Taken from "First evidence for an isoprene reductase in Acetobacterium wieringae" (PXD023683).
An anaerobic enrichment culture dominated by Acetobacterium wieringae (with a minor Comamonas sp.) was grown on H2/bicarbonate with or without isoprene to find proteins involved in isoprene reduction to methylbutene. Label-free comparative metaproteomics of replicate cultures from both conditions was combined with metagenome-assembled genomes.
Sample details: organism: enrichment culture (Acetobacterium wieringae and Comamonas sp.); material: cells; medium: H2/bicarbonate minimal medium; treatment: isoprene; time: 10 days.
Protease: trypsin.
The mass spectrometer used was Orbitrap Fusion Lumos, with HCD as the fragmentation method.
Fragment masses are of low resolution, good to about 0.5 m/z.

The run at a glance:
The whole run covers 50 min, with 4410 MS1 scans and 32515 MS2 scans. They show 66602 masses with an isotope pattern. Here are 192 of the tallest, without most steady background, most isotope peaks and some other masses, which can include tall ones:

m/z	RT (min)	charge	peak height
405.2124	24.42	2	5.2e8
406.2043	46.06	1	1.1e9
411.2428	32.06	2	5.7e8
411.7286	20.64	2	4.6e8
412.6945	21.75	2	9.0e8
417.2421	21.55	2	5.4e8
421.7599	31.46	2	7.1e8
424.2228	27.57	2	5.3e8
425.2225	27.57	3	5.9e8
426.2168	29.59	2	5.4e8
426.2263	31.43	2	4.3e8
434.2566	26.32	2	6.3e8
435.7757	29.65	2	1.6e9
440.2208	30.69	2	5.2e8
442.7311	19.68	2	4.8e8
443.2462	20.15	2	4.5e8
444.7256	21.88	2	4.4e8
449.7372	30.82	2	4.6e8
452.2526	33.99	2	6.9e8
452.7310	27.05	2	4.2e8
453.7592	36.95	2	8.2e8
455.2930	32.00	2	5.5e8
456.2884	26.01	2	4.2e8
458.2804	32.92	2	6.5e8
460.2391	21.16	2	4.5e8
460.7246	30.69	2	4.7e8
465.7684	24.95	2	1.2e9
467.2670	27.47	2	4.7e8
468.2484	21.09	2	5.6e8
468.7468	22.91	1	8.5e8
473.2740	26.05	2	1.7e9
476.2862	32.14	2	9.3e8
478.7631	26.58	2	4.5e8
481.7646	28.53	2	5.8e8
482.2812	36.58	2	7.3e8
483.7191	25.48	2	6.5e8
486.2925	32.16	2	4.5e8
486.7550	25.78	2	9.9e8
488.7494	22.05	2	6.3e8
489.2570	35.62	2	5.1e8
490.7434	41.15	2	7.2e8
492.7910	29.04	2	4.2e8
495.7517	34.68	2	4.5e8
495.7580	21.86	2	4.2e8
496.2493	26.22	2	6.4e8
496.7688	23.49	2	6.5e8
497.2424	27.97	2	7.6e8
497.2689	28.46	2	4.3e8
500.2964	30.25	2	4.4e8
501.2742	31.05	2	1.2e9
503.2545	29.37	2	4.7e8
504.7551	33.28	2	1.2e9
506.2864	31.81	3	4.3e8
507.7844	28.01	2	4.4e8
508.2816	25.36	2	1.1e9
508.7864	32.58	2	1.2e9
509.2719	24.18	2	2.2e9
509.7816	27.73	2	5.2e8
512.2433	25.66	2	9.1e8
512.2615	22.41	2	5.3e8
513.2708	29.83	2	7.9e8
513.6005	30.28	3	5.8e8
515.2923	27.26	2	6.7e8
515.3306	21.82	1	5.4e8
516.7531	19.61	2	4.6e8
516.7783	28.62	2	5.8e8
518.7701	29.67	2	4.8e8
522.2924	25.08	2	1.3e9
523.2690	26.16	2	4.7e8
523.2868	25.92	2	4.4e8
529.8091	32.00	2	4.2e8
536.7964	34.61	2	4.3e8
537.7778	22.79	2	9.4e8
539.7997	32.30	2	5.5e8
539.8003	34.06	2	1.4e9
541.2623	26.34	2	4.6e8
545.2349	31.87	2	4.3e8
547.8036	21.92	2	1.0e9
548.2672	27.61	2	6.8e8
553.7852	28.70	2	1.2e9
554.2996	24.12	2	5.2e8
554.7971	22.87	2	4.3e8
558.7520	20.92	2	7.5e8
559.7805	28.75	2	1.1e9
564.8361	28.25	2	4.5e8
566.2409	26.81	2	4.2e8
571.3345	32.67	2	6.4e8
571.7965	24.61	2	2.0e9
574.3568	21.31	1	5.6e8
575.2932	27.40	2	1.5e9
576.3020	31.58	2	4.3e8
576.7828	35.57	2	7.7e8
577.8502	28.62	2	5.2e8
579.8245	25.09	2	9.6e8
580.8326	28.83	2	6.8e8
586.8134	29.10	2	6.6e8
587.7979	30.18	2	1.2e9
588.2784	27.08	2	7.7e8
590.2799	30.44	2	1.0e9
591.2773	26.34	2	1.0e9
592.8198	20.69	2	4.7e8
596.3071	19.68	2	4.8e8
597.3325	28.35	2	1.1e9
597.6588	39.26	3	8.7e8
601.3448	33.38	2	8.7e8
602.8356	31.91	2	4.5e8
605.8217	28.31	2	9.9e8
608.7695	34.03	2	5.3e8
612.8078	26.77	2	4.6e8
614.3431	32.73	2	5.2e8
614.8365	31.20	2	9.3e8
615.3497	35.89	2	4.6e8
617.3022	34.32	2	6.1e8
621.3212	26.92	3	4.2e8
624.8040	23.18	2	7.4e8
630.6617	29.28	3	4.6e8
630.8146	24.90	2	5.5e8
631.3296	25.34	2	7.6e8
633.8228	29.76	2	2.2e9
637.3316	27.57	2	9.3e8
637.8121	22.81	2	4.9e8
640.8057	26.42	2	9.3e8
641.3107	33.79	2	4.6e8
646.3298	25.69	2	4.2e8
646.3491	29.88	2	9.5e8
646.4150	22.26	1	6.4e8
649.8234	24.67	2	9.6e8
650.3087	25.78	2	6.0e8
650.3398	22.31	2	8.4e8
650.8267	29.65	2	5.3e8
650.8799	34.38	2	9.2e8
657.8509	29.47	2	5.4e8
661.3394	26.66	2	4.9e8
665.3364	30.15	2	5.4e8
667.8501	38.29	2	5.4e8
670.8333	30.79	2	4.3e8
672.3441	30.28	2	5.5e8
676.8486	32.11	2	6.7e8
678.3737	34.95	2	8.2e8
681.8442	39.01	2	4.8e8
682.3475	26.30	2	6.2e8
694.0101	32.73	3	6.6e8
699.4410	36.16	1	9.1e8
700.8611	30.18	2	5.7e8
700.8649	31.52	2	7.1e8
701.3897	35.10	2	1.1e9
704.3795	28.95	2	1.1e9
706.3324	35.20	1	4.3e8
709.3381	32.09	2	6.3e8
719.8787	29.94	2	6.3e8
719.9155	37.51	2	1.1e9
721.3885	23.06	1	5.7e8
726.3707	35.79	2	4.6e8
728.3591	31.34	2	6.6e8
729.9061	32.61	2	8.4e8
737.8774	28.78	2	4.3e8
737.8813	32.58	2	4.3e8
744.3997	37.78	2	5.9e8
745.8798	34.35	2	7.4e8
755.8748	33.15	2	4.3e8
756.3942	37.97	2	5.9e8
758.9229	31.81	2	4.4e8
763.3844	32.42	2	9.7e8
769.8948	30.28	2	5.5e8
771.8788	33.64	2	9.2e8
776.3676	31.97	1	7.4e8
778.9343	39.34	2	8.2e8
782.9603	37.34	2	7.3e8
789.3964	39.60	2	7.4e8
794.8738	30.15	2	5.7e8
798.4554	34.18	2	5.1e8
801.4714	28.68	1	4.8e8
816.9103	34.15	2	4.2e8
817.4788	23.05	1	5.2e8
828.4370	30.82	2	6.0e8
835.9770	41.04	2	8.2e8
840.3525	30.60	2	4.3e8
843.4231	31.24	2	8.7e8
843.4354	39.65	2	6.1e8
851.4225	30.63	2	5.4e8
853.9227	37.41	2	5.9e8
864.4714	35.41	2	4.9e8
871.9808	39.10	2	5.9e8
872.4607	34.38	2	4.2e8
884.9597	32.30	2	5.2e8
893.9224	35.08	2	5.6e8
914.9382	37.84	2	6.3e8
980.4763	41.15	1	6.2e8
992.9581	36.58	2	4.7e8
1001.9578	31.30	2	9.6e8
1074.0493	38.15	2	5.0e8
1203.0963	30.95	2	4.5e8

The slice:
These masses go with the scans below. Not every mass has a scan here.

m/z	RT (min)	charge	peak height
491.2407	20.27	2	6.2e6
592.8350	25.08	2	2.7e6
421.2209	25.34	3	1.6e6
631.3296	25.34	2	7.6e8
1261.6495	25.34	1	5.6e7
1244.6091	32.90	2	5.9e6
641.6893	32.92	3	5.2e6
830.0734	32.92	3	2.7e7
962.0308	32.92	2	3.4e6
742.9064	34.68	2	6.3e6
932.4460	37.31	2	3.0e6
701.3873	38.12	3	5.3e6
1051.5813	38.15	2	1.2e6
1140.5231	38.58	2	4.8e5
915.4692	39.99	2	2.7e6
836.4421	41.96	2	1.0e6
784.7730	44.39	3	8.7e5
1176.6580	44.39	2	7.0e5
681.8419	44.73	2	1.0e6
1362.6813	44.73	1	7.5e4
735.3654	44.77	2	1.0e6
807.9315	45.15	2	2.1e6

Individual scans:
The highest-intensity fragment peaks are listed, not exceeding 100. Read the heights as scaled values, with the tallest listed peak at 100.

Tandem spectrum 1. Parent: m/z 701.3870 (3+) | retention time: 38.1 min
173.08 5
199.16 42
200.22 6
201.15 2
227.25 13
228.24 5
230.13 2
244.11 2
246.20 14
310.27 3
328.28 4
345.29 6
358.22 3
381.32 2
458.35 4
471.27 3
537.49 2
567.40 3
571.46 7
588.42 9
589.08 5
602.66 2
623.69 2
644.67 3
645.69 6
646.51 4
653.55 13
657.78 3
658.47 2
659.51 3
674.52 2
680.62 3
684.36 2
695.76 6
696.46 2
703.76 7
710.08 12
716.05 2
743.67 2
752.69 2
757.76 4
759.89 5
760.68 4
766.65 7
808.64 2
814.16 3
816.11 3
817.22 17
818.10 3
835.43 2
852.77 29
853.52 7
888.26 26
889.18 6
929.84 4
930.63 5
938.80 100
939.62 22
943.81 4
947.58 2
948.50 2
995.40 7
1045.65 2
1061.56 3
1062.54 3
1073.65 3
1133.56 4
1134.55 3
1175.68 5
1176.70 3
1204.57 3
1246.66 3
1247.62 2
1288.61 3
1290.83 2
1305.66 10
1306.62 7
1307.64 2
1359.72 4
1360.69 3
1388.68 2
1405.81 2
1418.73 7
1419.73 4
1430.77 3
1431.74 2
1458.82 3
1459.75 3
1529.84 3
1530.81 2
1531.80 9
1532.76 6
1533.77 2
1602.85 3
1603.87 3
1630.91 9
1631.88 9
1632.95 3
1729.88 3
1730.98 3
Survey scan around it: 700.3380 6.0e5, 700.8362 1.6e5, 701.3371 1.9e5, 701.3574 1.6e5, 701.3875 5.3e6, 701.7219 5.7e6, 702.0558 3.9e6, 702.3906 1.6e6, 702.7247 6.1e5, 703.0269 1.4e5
Candidate: LITAANLDDFREGDILVVK
Probability: 99%
Fragment annotation:
a2 199.16
b2 227.25
y2 246.20
b3-H2O 310.27
y3 345.29
y4 458.35
b6-NH3 567.40
y5 571.46
y10 2+ 588.42
y13 2+ 759.89
b14 2+ 766.65
y14 2+ 817.22
y15 2+ 852.77
y16 2+ 888.26
y17 2+ 938.80
y10 1175.68
y10 iso1 1176.70
y11 1290.83
b12 1359.72
b12 iso1 1360.69
y12 1405.81
b14 1531.80
b14 iso1 1532.76

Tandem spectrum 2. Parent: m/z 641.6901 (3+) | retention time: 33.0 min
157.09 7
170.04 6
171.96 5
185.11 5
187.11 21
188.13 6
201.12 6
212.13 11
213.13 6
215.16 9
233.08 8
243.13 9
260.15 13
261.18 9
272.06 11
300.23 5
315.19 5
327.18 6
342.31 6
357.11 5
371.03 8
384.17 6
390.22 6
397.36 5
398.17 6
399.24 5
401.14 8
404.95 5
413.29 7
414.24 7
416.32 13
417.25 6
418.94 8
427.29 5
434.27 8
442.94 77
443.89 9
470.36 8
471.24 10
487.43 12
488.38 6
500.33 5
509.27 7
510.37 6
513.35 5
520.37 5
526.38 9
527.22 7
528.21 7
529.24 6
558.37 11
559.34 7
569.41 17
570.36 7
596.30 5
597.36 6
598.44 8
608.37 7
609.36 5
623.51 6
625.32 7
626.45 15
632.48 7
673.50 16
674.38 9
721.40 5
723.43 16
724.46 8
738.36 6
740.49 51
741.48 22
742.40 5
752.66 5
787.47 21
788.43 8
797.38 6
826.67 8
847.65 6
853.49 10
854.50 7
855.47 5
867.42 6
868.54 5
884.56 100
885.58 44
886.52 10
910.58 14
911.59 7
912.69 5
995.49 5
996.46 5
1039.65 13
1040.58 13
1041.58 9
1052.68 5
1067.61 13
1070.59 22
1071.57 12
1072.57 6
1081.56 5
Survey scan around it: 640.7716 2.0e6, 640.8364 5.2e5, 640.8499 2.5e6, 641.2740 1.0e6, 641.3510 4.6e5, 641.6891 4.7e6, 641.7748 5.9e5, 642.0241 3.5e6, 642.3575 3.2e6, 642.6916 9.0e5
Candidate: KVELVGNIGEPNDAAGVLK
Probability: 99%
Fragment annotation:
y2-NH3 243.13
y2 260.15
y3-NH3 342.31
b7 2+ 371.03
y4 416.32
y9 2+ 442.94
y5 487.43
b10 2+ 520.37
y6 558.37
b5 569.41
b5 iso1 570.36
b6-H2O 608.37
b6 626.45
y7 673.50
y7 iso1 674.38
b7-NH3 723.43
b7-NH3 iso1 724.46
b7 740.49
b7 iso1 741.48
y8 787.47
y8 iso1 788.43
b8 853.49
b8 iso1 854.50
y9 884.56
y9 iso1 885.58
b9 910.58
b9 iso1 911.59
b10 1039.65
y11 1070.59
y11 iso1 1071.57

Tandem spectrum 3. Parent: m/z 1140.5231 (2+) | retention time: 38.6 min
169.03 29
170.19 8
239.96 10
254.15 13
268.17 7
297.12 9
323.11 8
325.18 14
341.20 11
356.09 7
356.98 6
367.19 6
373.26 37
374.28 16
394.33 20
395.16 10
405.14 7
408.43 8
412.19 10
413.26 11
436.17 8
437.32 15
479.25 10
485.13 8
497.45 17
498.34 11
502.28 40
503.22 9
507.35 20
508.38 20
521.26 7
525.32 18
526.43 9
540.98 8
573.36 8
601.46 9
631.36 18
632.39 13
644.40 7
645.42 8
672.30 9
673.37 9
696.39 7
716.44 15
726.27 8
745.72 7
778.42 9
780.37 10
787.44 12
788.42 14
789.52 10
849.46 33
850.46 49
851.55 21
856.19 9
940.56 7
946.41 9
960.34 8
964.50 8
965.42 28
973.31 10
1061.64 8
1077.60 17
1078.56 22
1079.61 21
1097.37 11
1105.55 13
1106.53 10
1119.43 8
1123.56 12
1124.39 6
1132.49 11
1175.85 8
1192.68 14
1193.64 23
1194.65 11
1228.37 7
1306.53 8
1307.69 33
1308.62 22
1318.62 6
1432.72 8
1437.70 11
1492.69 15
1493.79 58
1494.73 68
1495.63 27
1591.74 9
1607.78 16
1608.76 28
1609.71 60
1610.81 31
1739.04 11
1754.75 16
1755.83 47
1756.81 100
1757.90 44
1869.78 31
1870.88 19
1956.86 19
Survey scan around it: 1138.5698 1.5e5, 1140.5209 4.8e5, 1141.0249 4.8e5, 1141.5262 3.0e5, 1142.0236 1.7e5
Candidate: APVGSIFDGEN[Deamidated]DLDAFEEPTR
Probability: 75%
Next best: APVGSIFDGENDLDAFEEPTR with an M+1 precursor 10%
Either deamidation, or the instrument picked a heavier isotope.
Fragment annotation, taking the likeliest candidate:
b2 169.03
b3 268.17
b4 325.18
y3 373.26
b5-H2O 394.33
b5 412.19
a6 497.45
y4 502.28
y4 iso1 503.22
b6-H2O 507.35
b6 525.32
b6 iso1 526.43
y5 631.36
a7 644.40
y11-H2O 2+ 645.42
b7 672.30
y6 778.42
b8 787.44
y7 849.46
y8-H2O 946.41
y8 964.50
y9 1077.60
y10 1192.68
y11 1307.69
y11 iso1 1308.62
y13 1493.79
y13 iso1 1494.73
y14-NH3 1591.74
y14 1608.76
y15 1755.83

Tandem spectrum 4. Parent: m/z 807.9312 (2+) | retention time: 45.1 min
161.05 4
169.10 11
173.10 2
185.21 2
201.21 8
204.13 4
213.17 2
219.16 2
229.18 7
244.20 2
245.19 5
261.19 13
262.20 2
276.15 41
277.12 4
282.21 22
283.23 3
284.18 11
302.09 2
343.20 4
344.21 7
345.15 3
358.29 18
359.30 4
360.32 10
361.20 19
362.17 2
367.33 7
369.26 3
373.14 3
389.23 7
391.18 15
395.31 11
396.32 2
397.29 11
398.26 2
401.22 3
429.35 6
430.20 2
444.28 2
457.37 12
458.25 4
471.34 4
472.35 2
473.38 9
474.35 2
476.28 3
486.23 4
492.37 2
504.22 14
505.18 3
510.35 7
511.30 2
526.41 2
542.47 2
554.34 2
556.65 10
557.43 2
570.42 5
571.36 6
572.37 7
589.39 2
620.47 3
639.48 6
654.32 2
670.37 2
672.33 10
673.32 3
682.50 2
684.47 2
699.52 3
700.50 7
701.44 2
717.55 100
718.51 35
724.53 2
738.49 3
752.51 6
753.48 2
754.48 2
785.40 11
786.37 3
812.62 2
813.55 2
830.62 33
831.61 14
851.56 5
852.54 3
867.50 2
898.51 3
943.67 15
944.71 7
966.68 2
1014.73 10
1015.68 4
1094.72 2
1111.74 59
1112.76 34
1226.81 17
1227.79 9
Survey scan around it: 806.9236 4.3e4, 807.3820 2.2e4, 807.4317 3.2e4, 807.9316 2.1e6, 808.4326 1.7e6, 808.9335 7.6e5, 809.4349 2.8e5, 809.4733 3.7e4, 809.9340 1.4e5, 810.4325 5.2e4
Candidate: CGDIDPAIIPFLVNK
Probability: 99%
Fragment annotation:
b2 161.05
y2-NH3 244.20
y2 261.19
b3 276.15
y3-NH3 343.20
y3 360.32
a4 361.20
b4 389.23
y4 473.38
y4 iso1 474.35
a5 476.28
b5-H2O 486.23
b5 504.22
b5 iso1 505.18
y10 2+ 556.65
y5 620.47
b7-H2O 654.32
b7 672.33
b7 iso1 673.32
y6-H2O 699.52
y6-NH3 700.50
y6-NH3 iso1 701.44
y6 717.55
y6 iso1 718.51
b8 785.40
b8 iso1 786.37
y7-NH3 813.55
y7 830.62
y7 iso1 831.61
b9 898.51
y8 943.67
y8 iso1 944.71
y9 1014.73
y9 iso1 1015.68
y10-NH3 1094.72
y10 1111.74
y10 iso1 1112.76
y11 1226.81
y11 iso1 1227.79

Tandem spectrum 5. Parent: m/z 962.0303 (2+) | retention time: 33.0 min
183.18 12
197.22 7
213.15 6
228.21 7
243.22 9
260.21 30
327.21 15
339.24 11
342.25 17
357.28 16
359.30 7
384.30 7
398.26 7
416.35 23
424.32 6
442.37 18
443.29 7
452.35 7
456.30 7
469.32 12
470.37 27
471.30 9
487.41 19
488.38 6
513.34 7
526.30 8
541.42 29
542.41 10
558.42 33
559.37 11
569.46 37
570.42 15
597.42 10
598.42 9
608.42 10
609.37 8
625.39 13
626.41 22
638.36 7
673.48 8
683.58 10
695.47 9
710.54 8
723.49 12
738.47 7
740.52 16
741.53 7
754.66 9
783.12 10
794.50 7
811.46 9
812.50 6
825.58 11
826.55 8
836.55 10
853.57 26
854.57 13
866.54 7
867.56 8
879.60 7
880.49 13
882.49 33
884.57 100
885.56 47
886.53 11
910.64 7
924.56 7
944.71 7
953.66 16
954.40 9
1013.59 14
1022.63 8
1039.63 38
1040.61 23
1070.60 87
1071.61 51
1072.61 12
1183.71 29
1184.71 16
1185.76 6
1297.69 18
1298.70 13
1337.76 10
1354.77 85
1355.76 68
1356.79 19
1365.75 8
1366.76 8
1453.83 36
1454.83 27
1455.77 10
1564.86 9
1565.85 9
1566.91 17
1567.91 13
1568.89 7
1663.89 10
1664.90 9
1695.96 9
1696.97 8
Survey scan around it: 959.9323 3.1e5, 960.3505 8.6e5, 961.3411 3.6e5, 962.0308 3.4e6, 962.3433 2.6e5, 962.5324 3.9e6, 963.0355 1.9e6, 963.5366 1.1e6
The same neutral mass as scan 2, in a different charge state and at about the same time. Recurring here: that scan's b10, y2, y4, y5, y6, y7, y9 and y11.
Candidate: KVELVGNIGEPNDAAGVLK
Probability: 99%
Fragment annotation:
b2 228.21
y2-NH3 243.22
y2 260.21
b3-H2O 339.24
y3-NH3 342.25
b3 357.28
y3 359.30
y4-H2O 398.26
y4 416.35
a4 442.37
b4-H2O 452.35
y5-H2O 469.32
b4 470.37
b4 iso1 471.30
y5 487.41
y5 iso1 488.38
a5 or y6-NH3 541.42
y6 558.42
y6 iso1 559.37
b5 569.46
b5 iso1 570.42
b6-H2O 608.42
b6 626.41
y7 673.48
b13 2+ 683.58
b7-NH3 723.49
b7 740.52
b7 iso1 741.53
b15 2+ 754.66
b16 2+ 783.12
a8 825.58
b8-NH3 836.55
b8 853.57
b8 iso1 854.57
y9-H2O 866.54
y9-NH3 867.56
y9 884.57
y9 iso1 885.56
b9 910.64
y10 1013.59
b10-NH3 1022.63
b10 1039.63
b10 iso1 1040.61
y11 1070.60
y11 iso1 1071.61
y12 1183.71
y12 iso1 1184.71
y13 1297.69
y13 iso1 1298.70
y14-NH3 or a13 1337.76
y14 1354.77
y14 iso1 1355.76
b13 1365.75
b13 iso1 1366.76
y15 1453.83
y15 iso1 1454.83
b16 1564.86
b16 iso1 1565.85
y16 1566.91
y16 iso1 1567.91
b17 1663.89
b17 iso1 1664.90
y17 1695.96
y17 iso1 1696.97

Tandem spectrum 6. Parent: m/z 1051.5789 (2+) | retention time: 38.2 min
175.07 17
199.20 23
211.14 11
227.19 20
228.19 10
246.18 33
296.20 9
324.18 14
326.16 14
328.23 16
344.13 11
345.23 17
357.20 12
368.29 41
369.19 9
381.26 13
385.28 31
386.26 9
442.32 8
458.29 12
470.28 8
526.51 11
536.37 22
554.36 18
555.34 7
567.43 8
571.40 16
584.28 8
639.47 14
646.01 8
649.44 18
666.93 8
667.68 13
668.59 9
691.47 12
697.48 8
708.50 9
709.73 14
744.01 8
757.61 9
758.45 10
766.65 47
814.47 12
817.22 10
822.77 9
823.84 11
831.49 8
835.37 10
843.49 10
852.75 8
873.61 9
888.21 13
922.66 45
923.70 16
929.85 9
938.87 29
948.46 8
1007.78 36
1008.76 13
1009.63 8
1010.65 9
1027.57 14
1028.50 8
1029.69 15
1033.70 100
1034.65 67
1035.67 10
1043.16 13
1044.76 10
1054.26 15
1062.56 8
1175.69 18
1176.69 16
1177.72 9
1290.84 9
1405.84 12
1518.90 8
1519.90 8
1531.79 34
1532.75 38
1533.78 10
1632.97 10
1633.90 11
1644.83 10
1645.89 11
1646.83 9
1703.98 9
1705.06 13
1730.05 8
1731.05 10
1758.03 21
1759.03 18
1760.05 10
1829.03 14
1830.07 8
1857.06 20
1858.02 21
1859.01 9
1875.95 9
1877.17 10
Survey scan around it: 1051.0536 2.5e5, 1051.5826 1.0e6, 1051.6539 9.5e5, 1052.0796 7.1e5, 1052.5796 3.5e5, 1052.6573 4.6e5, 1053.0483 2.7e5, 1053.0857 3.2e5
The same neutral mass as scan 1, at another charge and at about the same time. The peaks in common include that scan's y4, y5, y10, y11, y12, y14 2+, y15 2+ and y16 2+.
Candidate: LITAANLDDFREGDILVVK
Probability: 99%
Fragment annotation:
a2 199.20
b2 227.19
y2 246.18
b3 328.23
y3 345.23
b4-H2O 381.26
a5 442.32
y4 458.29
b5 470.28
y5-NH3 554.36
y5-NH3 iso1 555.34
b6-NH3 567.43
y5 571.40
b6 584.28
y11 2+ 646.01
b7 697.48
b14 2+ 766.65
y14 2+ 817.22
y15 2+ 852.75
y16 2+ 888.21
y9-H2O 1010.65
y10 1175.69
y10 iso1 1176.69
y11 1290.84
y12 1405.84
y13 1518.90
y13 iso1 1519.90
b14 1531.79
b14 iso1 1532.75
y14 1632.97
y14 iso1 1633.90
b15 1644.83
b15 iso1 1645.89
y15 1703.98
a17 1829.03
b17 1857.06
y17 1875.95

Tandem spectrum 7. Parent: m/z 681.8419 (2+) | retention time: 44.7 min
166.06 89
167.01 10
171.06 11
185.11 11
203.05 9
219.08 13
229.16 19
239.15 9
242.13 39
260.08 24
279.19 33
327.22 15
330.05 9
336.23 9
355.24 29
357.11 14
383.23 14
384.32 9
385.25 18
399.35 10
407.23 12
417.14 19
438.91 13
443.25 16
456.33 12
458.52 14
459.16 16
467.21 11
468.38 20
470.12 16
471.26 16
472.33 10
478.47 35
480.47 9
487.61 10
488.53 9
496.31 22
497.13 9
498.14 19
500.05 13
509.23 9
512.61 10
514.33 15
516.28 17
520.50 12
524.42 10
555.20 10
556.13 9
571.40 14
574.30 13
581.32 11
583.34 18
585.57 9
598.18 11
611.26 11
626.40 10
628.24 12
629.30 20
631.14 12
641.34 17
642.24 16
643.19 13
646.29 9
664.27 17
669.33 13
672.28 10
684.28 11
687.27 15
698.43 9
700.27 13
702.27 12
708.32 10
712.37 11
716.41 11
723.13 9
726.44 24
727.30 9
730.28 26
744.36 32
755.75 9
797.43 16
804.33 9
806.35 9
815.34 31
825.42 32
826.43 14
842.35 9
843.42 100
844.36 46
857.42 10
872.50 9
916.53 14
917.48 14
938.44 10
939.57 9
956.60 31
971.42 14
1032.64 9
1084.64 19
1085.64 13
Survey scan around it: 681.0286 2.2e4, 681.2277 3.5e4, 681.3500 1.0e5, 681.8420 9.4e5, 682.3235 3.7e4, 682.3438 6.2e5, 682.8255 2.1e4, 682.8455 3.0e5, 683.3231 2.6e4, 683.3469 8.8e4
Candidate: IDVDEN[Deamidated]GVIAGLF
Probability: 95%
Fragment annotation:
y1 166.06
b2 229.16
y2 279.19
y3 336.23
y4 407.23
b4 443.25
y5 520.50
b6-H2O 669.33
b6 687.27
b7 744.36
b8-H2O 825.42
b8 843.42
b8 iso1 844.36
b9 956.60
b11 1084.64
b11 iso1 1085.64

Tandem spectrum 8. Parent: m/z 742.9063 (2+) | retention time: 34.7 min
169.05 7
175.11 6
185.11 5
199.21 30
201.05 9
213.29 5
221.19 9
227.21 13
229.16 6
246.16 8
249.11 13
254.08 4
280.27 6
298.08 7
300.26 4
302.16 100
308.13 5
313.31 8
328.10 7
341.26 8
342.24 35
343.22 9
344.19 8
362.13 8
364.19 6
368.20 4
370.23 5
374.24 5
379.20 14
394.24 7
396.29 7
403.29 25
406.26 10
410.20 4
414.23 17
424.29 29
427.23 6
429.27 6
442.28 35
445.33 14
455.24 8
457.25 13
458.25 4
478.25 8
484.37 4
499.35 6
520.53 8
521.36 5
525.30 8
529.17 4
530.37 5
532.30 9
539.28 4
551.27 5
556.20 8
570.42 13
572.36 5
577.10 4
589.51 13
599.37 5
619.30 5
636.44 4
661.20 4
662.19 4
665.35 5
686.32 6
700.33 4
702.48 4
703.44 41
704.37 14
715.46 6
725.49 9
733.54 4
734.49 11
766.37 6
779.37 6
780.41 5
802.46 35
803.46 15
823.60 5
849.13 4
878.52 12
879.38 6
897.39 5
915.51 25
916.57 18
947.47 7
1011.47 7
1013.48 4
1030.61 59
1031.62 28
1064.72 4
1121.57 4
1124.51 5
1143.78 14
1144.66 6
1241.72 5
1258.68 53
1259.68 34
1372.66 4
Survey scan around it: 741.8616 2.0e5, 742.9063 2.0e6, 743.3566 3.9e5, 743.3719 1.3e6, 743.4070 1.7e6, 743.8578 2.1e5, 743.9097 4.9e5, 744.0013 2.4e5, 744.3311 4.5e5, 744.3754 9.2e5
Candidate: IIDIDLVNSQQAR
Probability: 99%
Fragment annotation:
y1 175.11
a2 199.21
b2 227.21
y2-NH3 229.16
y2 246.16
b3 342.24
y3 374.24
b4 455.24
y4-H2O 484.37
b5 570.42
y5 589.51
b6-H2O 665.35
y6 703.44
y6 iso1 704.37
y7 802.46
y7 iso1 803.46
b8-H2O 878.52
b8-H2O iso1 879.38
y8 915.51
y8 iso1 916.57
y9-NH3 1013.48
y9 1030.61
y9 iso1 1031.62
y10 1143.78
y10 iso1 1144.66
y11-NH3 1241.72
y11 1258.68
y11 iso1 1259.68

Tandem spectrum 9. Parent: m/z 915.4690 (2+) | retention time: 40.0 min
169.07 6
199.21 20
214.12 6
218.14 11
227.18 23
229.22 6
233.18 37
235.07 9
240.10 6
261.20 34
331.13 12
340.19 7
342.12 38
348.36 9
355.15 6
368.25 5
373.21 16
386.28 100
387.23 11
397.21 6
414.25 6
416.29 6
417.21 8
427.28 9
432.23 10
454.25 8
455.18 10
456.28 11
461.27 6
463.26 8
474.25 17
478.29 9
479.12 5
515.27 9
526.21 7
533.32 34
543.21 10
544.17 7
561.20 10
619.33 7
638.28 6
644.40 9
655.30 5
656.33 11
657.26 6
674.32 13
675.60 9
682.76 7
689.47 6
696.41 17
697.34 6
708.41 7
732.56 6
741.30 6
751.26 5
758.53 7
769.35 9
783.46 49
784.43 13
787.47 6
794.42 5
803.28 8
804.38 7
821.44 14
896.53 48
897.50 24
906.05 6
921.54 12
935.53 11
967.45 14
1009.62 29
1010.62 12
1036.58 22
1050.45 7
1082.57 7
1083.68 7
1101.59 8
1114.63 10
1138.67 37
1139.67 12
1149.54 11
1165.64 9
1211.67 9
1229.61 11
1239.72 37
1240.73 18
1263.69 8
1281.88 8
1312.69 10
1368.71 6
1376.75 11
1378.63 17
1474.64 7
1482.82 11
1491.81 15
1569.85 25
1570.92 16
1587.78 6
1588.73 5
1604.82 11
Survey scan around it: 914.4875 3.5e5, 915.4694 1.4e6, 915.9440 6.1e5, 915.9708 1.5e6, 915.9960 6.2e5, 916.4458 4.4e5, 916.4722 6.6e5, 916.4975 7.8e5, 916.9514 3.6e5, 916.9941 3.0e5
Candidate: IFSDQTEILSYFPAAK
Probability: 99%
Fragment annotation:
y2 218.14
a2 233.18
b2 261.20
b3 348.36
y4-H2O 368.25
y4 386.28
y4 iso1 387.23
b4 463.26
y5-H2O 515.27
y5 533.32
b6-H2O 674.32
y12-H2O 2+ 675.60
y6 696.41
y6 iso1 697.34
y7 783.46
y7 iso1 784.43
b7-H2O 803.28
b7 821.44
y8 896.53
y8 iso1 897.50
y9 1009.62
y9 iso1 1010.62
y10 1138.67
y10 iso1 1139.67
y11 1239.72
y11 iso1 1240.73
y13 1482.82
y14 1569.85
y14 iso1 1570.92

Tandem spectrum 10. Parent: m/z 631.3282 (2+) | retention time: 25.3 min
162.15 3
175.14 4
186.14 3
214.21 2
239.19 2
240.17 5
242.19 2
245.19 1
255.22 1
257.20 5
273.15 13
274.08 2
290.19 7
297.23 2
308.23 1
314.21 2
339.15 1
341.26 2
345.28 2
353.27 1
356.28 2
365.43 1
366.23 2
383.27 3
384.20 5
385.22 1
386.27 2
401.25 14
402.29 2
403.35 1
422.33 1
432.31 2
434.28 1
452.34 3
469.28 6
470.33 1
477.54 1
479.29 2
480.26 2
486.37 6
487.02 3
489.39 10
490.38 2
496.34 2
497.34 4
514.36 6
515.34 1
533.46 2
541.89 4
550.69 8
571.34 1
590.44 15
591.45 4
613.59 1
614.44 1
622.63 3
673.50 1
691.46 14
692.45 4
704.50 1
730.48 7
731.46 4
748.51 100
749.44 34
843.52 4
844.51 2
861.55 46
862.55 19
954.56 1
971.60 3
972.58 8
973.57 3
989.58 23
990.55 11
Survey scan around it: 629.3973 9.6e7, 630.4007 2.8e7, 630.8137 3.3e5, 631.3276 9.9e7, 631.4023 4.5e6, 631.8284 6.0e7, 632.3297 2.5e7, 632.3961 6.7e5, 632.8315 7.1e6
Candidate: SGQQLGTTGSGLR
Probability: 99%
Fragment annotation:
y1 175.14
b3 273.15
y3 345.28
b4-H2O 383.27
b4-NH3 384.20
b4-NH3 iso1 385.22
b4 401.25
b4 iso1 402.29
y4 432.31
a5 486.37
y5 489.39
y5 iso1 490.38
b5-H2O 496.34
b5-NH3 497.34
b5 514.36
b5 iso1 515.34
y6 590.44
y6 iso1 591.45
y7 691.46
y7 iso1 692.45
y8-H2O 730.48
y8 748.51
y8 iso1 749.44
y9-H2O 843.52
y9 861.55
y9 iso1 862.55
y10-H2O 971.60
y10-NH3 972.58
y10-NH3 iso1 973.57
y10 989.58
y10 iso1 990.55

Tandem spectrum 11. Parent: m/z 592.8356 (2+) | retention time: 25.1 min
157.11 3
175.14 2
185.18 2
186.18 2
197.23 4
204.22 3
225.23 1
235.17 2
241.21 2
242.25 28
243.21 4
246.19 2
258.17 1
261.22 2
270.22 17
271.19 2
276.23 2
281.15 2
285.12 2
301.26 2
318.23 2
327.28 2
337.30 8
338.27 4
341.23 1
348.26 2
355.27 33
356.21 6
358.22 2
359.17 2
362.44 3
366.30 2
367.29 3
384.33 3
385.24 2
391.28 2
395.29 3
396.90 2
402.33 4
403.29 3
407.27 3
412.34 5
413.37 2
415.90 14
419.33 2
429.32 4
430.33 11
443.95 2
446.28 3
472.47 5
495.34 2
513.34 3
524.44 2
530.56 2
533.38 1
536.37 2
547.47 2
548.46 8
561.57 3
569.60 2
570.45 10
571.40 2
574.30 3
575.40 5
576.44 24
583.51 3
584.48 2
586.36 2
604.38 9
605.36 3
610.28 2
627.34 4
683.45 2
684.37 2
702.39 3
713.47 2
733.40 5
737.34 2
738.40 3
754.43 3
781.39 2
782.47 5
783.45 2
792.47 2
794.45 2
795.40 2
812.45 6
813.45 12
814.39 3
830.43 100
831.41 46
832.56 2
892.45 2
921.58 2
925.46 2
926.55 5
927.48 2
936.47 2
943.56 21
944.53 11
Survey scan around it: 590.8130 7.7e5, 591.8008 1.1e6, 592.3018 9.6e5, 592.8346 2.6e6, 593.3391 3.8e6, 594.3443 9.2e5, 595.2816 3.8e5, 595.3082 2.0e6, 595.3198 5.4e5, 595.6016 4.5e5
Candidate: LKIPEGTQNGK
Probability: 99%
Fragment annotation:
y2 204.22
b2 242.25
b3-H2O 337.30
b3 355.27
b3 iso1 356.21
y8 2+ 415.90
y4-NH3 429.32
y4 446.28
y6 604.38
y6 iso1 605.36
y7 733.40
y8-H2O 812.45
y8-NH3 813.45
y8-NH3 iso1 814.39
y8 830.43
y8 iso1 831.41
y9-NH3 926.55
y9-NH3 iso1 927.48
y9 943.56
y9 iso1 944.53

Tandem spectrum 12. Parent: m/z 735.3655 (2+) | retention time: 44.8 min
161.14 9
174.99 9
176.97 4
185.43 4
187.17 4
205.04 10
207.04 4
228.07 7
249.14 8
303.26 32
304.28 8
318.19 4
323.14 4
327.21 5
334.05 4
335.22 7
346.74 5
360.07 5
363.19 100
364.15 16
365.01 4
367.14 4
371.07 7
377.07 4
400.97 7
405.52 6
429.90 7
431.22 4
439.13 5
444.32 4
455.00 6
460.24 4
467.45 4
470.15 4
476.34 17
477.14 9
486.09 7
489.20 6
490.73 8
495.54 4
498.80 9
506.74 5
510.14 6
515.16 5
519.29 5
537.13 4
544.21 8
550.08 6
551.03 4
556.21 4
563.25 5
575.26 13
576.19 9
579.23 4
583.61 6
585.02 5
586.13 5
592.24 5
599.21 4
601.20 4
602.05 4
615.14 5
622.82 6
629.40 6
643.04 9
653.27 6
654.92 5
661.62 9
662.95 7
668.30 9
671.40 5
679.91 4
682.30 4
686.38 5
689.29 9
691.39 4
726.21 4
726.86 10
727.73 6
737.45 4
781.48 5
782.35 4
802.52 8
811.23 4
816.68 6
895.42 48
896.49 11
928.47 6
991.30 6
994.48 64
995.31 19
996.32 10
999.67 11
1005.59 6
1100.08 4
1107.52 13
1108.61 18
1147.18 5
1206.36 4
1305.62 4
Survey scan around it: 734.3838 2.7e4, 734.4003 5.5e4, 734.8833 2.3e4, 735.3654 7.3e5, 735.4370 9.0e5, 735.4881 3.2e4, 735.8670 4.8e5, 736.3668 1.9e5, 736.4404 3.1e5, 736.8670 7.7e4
Candidate: unidentified

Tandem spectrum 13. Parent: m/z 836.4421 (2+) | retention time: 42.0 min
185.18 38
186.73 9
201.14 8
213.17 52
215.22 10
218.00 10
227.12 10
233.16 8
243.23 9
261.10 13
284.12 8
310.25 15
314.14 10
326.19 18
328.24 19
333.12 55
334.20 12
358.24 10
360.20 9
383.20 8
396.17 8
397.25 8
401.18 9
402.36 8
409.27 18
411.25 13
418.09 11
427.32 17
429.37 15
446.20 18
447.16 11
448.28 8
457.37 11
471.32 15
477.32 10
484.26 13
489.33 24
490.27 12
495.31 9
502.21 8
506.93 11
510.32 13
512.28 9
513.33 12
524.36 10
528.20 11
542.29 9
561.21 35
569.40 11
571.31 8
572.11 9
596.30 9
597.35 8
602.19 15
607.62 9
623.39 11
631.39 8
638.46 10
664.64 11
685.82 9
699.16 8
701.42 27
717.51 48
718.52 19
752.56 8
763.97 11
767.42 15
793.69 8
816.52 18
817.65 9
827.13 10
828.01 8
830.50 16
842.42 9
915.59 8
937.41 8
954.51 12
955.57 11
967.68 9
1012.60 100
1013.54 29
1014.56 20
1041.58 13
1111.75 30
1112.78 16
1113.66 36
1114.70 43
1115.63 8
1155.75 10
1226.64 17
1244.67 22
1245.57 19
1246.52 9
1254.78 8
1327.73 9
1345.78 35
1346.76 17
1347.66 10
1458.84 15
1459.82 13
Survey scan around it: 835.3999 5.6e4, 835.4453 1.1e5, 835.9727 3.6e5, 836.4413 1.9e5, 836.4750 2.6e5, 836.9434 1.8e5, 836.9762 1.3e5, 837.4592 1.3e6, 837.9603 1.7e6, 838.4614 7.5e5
Against scan 4, this peptide measures about 57.02 Da heavier. Recurring here: that scan's y2, y3, y6, y7, y10 and y11. Moved by the same mass: that scan's b2 to 218.00, b3 to 333.12, b4 to 446.20, b5 to 561.21, b8 to 842.42.
Candidate: C[Carbamidomethyl]GDIDPAIIPFLVNK
Probability: 99%
Fragment annotation:
b2 218.00
y2-H2O 243.23
y2 261.10
b3 333.12
y3 360.20
b4 446.20
b5 561.21
y6 717.51
y6 iso1 718.52
y7 830.50
b8 842.42
b9-H2O 937.41
y10 1111.75
y10 iso1 1112.78
y11 1226.64

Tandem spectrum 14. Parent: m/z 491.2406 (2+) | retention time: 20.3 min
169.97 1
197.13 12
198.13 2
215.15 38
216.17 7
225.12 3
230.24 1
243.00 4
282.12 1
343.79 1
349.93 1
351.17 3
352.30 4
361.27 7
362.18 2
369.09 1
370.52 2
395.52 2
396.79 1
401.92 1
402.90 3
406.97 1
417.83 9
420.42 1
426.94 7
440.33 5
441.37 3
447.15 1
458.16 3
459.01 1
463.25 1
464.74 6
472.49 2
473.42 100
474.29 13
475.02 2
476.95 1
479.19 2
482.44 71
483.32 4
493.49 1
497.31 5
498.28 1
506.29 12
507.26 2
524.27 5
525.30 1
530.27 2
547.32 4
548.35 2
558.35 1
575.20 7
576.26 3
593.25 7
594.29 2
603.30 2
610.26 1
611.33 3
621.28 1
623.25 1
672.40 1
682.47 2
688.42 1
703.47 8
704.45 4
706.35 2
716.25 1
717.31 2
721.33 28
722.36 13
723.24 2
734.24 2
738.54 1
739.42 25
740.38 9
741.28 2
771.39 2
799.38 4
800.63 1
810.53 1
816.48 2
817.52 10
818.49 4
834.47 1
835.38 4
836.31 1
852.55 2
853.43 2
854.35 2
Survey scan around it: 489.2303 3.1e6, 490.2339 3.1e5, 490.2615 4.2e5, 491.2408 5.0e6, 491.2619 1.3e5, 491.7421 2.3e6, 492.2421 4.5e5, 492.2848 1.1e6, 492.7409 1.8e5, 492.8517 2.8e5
Candidate: no reliable match

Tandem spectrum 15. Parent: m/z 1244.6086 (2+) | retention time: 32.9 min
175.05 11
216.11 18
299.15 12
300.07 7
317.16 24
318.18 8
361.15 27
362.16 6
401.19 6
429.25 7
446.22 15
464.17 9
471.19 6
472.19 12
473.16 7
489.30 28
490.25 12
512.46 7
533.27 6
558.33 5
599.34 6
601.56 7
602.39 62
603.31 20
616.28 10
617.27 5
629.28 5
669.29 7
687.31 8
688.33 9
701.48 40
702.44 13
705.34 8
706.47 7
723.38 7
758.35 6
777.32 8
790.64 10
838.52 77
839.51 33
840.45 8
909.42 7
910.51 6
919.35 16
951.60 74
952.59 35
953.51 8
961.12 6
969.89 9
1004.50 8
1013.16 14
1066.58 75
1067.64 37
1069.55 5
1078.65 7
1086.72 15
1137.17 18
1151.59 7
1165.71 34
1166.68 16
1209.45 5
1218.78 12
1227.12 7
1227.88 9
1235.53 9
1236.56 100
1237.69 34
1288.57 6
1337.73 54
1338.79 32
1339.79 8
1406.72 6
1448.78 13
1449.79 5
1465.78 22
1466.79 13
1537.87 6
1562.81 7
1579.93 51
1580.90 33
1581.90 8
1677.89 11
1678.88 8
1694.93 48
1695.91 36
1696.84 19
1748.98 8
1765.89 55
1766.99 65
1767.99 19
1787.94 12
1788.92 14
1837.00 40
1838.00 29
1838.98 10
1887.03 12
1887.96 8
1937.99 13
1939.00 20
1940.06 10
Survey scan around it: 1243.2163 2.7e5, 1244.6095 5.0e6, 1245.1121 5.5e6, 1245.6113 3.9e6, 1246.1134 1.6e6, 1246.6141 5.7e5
Candidate: SQTFSTAADNQTAVDIHVLQGER
Probability: 99%
Fragment annotation:
y1 175.05
b2 216.11
b3-H2O 299.15
b3 317.16
y3 361.15
y3 iso1 362.16
b4-H2O 446.22
b4 464.17
y4-H2O 471.19
y4-NH3 472.19
y4 489.30
y4 iso1 490.25
b5-H2O 533.27
y5 602.39
y5 iso1 603.31
y12 2+ 669.29
y6 701.48
y6 iso1 702.44
b7-H2O 705.34
b7 723.38
b8-NH3 777.32
y14 2+ 790.64
y7 838.52
y7 iso1 839.51
b9 909.42
y17 2+ 919.35
y8 951.60
y8 iso1 952.59
y18 2+ 969.89
y19 2+ 1013.16
y9 1066.58
y9 iso1 1067.64
y20 2+ 1086.72
y21 2+ 1137.17
b11 1151.59
y10 1165.71
y10 iso1 1166.68
y11-H2O 1218.78
y12 1337.73
y12 iso1 1338.79
y13-NH3 1448.78
y13-NH3 iso1 1449.79
y13 1465.78
y13 iso1 1466.79
b15 1537.87
y14-NH3 1562.81
y14 1579.93
y14 iso1 1580.90
y15-NH3 1677.89
y15-NH3 iso1 1678.88
y15 1694.93
y15 iso1 1695.91
y16-NH3 1748.98
y16 1765.89
y16 iso1 1766.99
b17 1787.94
b17 iso1 1788.92
y17 1837.00
y17 iso1 1838.00
b18 1887.03
b18 iso1 1887.96
y18 1937.99

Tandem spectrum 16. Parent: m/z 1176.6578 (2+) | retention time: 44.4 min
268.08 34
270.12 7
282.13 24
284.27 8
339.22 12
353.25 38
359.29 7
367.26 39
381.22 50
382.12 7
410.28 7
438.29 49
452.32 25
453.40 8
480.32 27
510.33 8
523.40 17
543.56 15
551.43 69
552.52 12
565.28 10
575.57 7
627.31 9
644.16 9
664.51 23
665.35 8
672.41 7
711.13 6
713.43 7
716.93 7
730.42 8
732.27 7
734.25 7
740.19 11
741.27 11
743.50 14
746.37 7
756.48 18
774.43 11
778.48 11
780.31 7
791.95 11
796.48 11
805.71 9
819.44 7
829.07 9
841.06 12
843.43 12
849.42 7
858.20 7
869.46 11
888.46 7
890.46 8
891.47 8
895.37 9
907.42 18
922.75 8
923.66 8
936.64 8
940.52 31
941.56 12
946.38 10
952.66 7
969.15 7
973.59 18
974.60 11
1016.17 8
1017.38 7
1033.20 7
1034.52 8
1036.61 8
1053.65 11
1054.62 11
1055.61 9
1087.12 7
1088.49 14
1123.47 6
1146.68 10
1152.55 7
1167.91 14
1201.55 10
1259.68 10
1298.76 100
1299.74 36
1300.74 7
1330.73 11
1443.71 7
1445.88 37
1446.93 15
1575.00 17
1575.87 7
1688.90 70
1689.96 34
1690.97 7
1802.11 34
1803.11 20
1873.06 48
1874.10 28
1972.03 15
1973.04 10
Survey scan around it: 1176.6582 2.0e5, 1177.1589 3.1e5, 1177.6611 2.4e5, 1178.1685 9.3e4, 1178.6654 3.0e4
Candidate: LPAVVAINEFPLDTEAELALVK
Probability: 99%
Fragment annotation:
b3 282.13
a4 353.25
y3 359.29
b4 381.22
b4 iso1 382.12
a5 452.32
b5 480.32
a6 523.40
y5 543.56
b6 551.43
b6 iso1 552.52
b7 664.51
b7 iso1 665.35
y6 672.41
y7 743.50
b8 778.48
b9-NH3 890.46
b9 907.42
y9 973.59
y9 iso1 974.60
b10-H2O 1036.61
b10 1054.62
b10 iso1 1055.61
y10 1088.49
prec-H2O 2+ 1167.91
y12 1298.76
y12 iso1 1299.74
y13 1445.88
y13 iso1 1446.93
y14 1575.00
y14 iso1 1575.87
y15 1688.90
y15 iso1 1689.96
y16 1802.11
y16 iso1 1803.11
y17 1873.06
y17 iso1 1874.10
y18 1972.03
y18 iso1 1973.04

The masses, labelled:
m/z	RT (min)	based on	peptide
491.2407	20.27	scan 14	unknown
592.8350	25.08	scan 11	LKIPEGTQNGK
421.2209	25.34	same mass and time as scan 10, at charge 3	SGQQLGTTGSGLR
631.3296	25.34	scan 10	SGQQLGTTGSGLR
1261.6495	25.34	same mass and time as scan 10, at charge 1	SGQQLGTTGSGLR
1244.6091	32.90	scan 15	SQTFSTAADNQTAVDIHVLQGER
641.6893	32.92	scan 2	KVELVGNIGEPNDAAGVLK
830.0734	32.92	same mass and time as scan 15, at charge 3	SQTFSTAADNQTAVDIHVLQGER
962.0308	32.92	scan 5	KVELVGNIGEPNDAAGVLK
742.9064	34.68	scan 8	IIDIDLVNSQQAR
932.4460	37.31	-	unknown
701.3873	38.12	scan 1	LITAANLDDFREGDILVVK
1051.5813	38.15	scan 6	LITAANLDDFREGDILVVK
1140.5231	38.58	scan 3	APVGSIFDGEN[Deamidated]DLDAFEEPTR (uncertain)
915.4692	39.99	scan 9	IFSDQTEILSYFPAAK
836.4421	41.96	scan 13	C[Carbamidomethyl]GDIDPAIIPFLVNK
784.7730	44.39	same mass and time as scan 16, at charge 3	LPAVVAINEFPLDTEAELALVK
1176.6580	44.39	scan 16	LPAVVAINEFPLDTEAELALVK
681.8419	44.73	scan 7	IDVDEN[Deamidated]GVIAGLF
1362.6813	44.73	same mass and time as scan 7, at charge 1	IDVDEN[Deamidated]GVIAGLF
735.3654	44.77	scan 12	unknown
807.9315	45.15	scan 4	CGDIDPAIIPFLVNK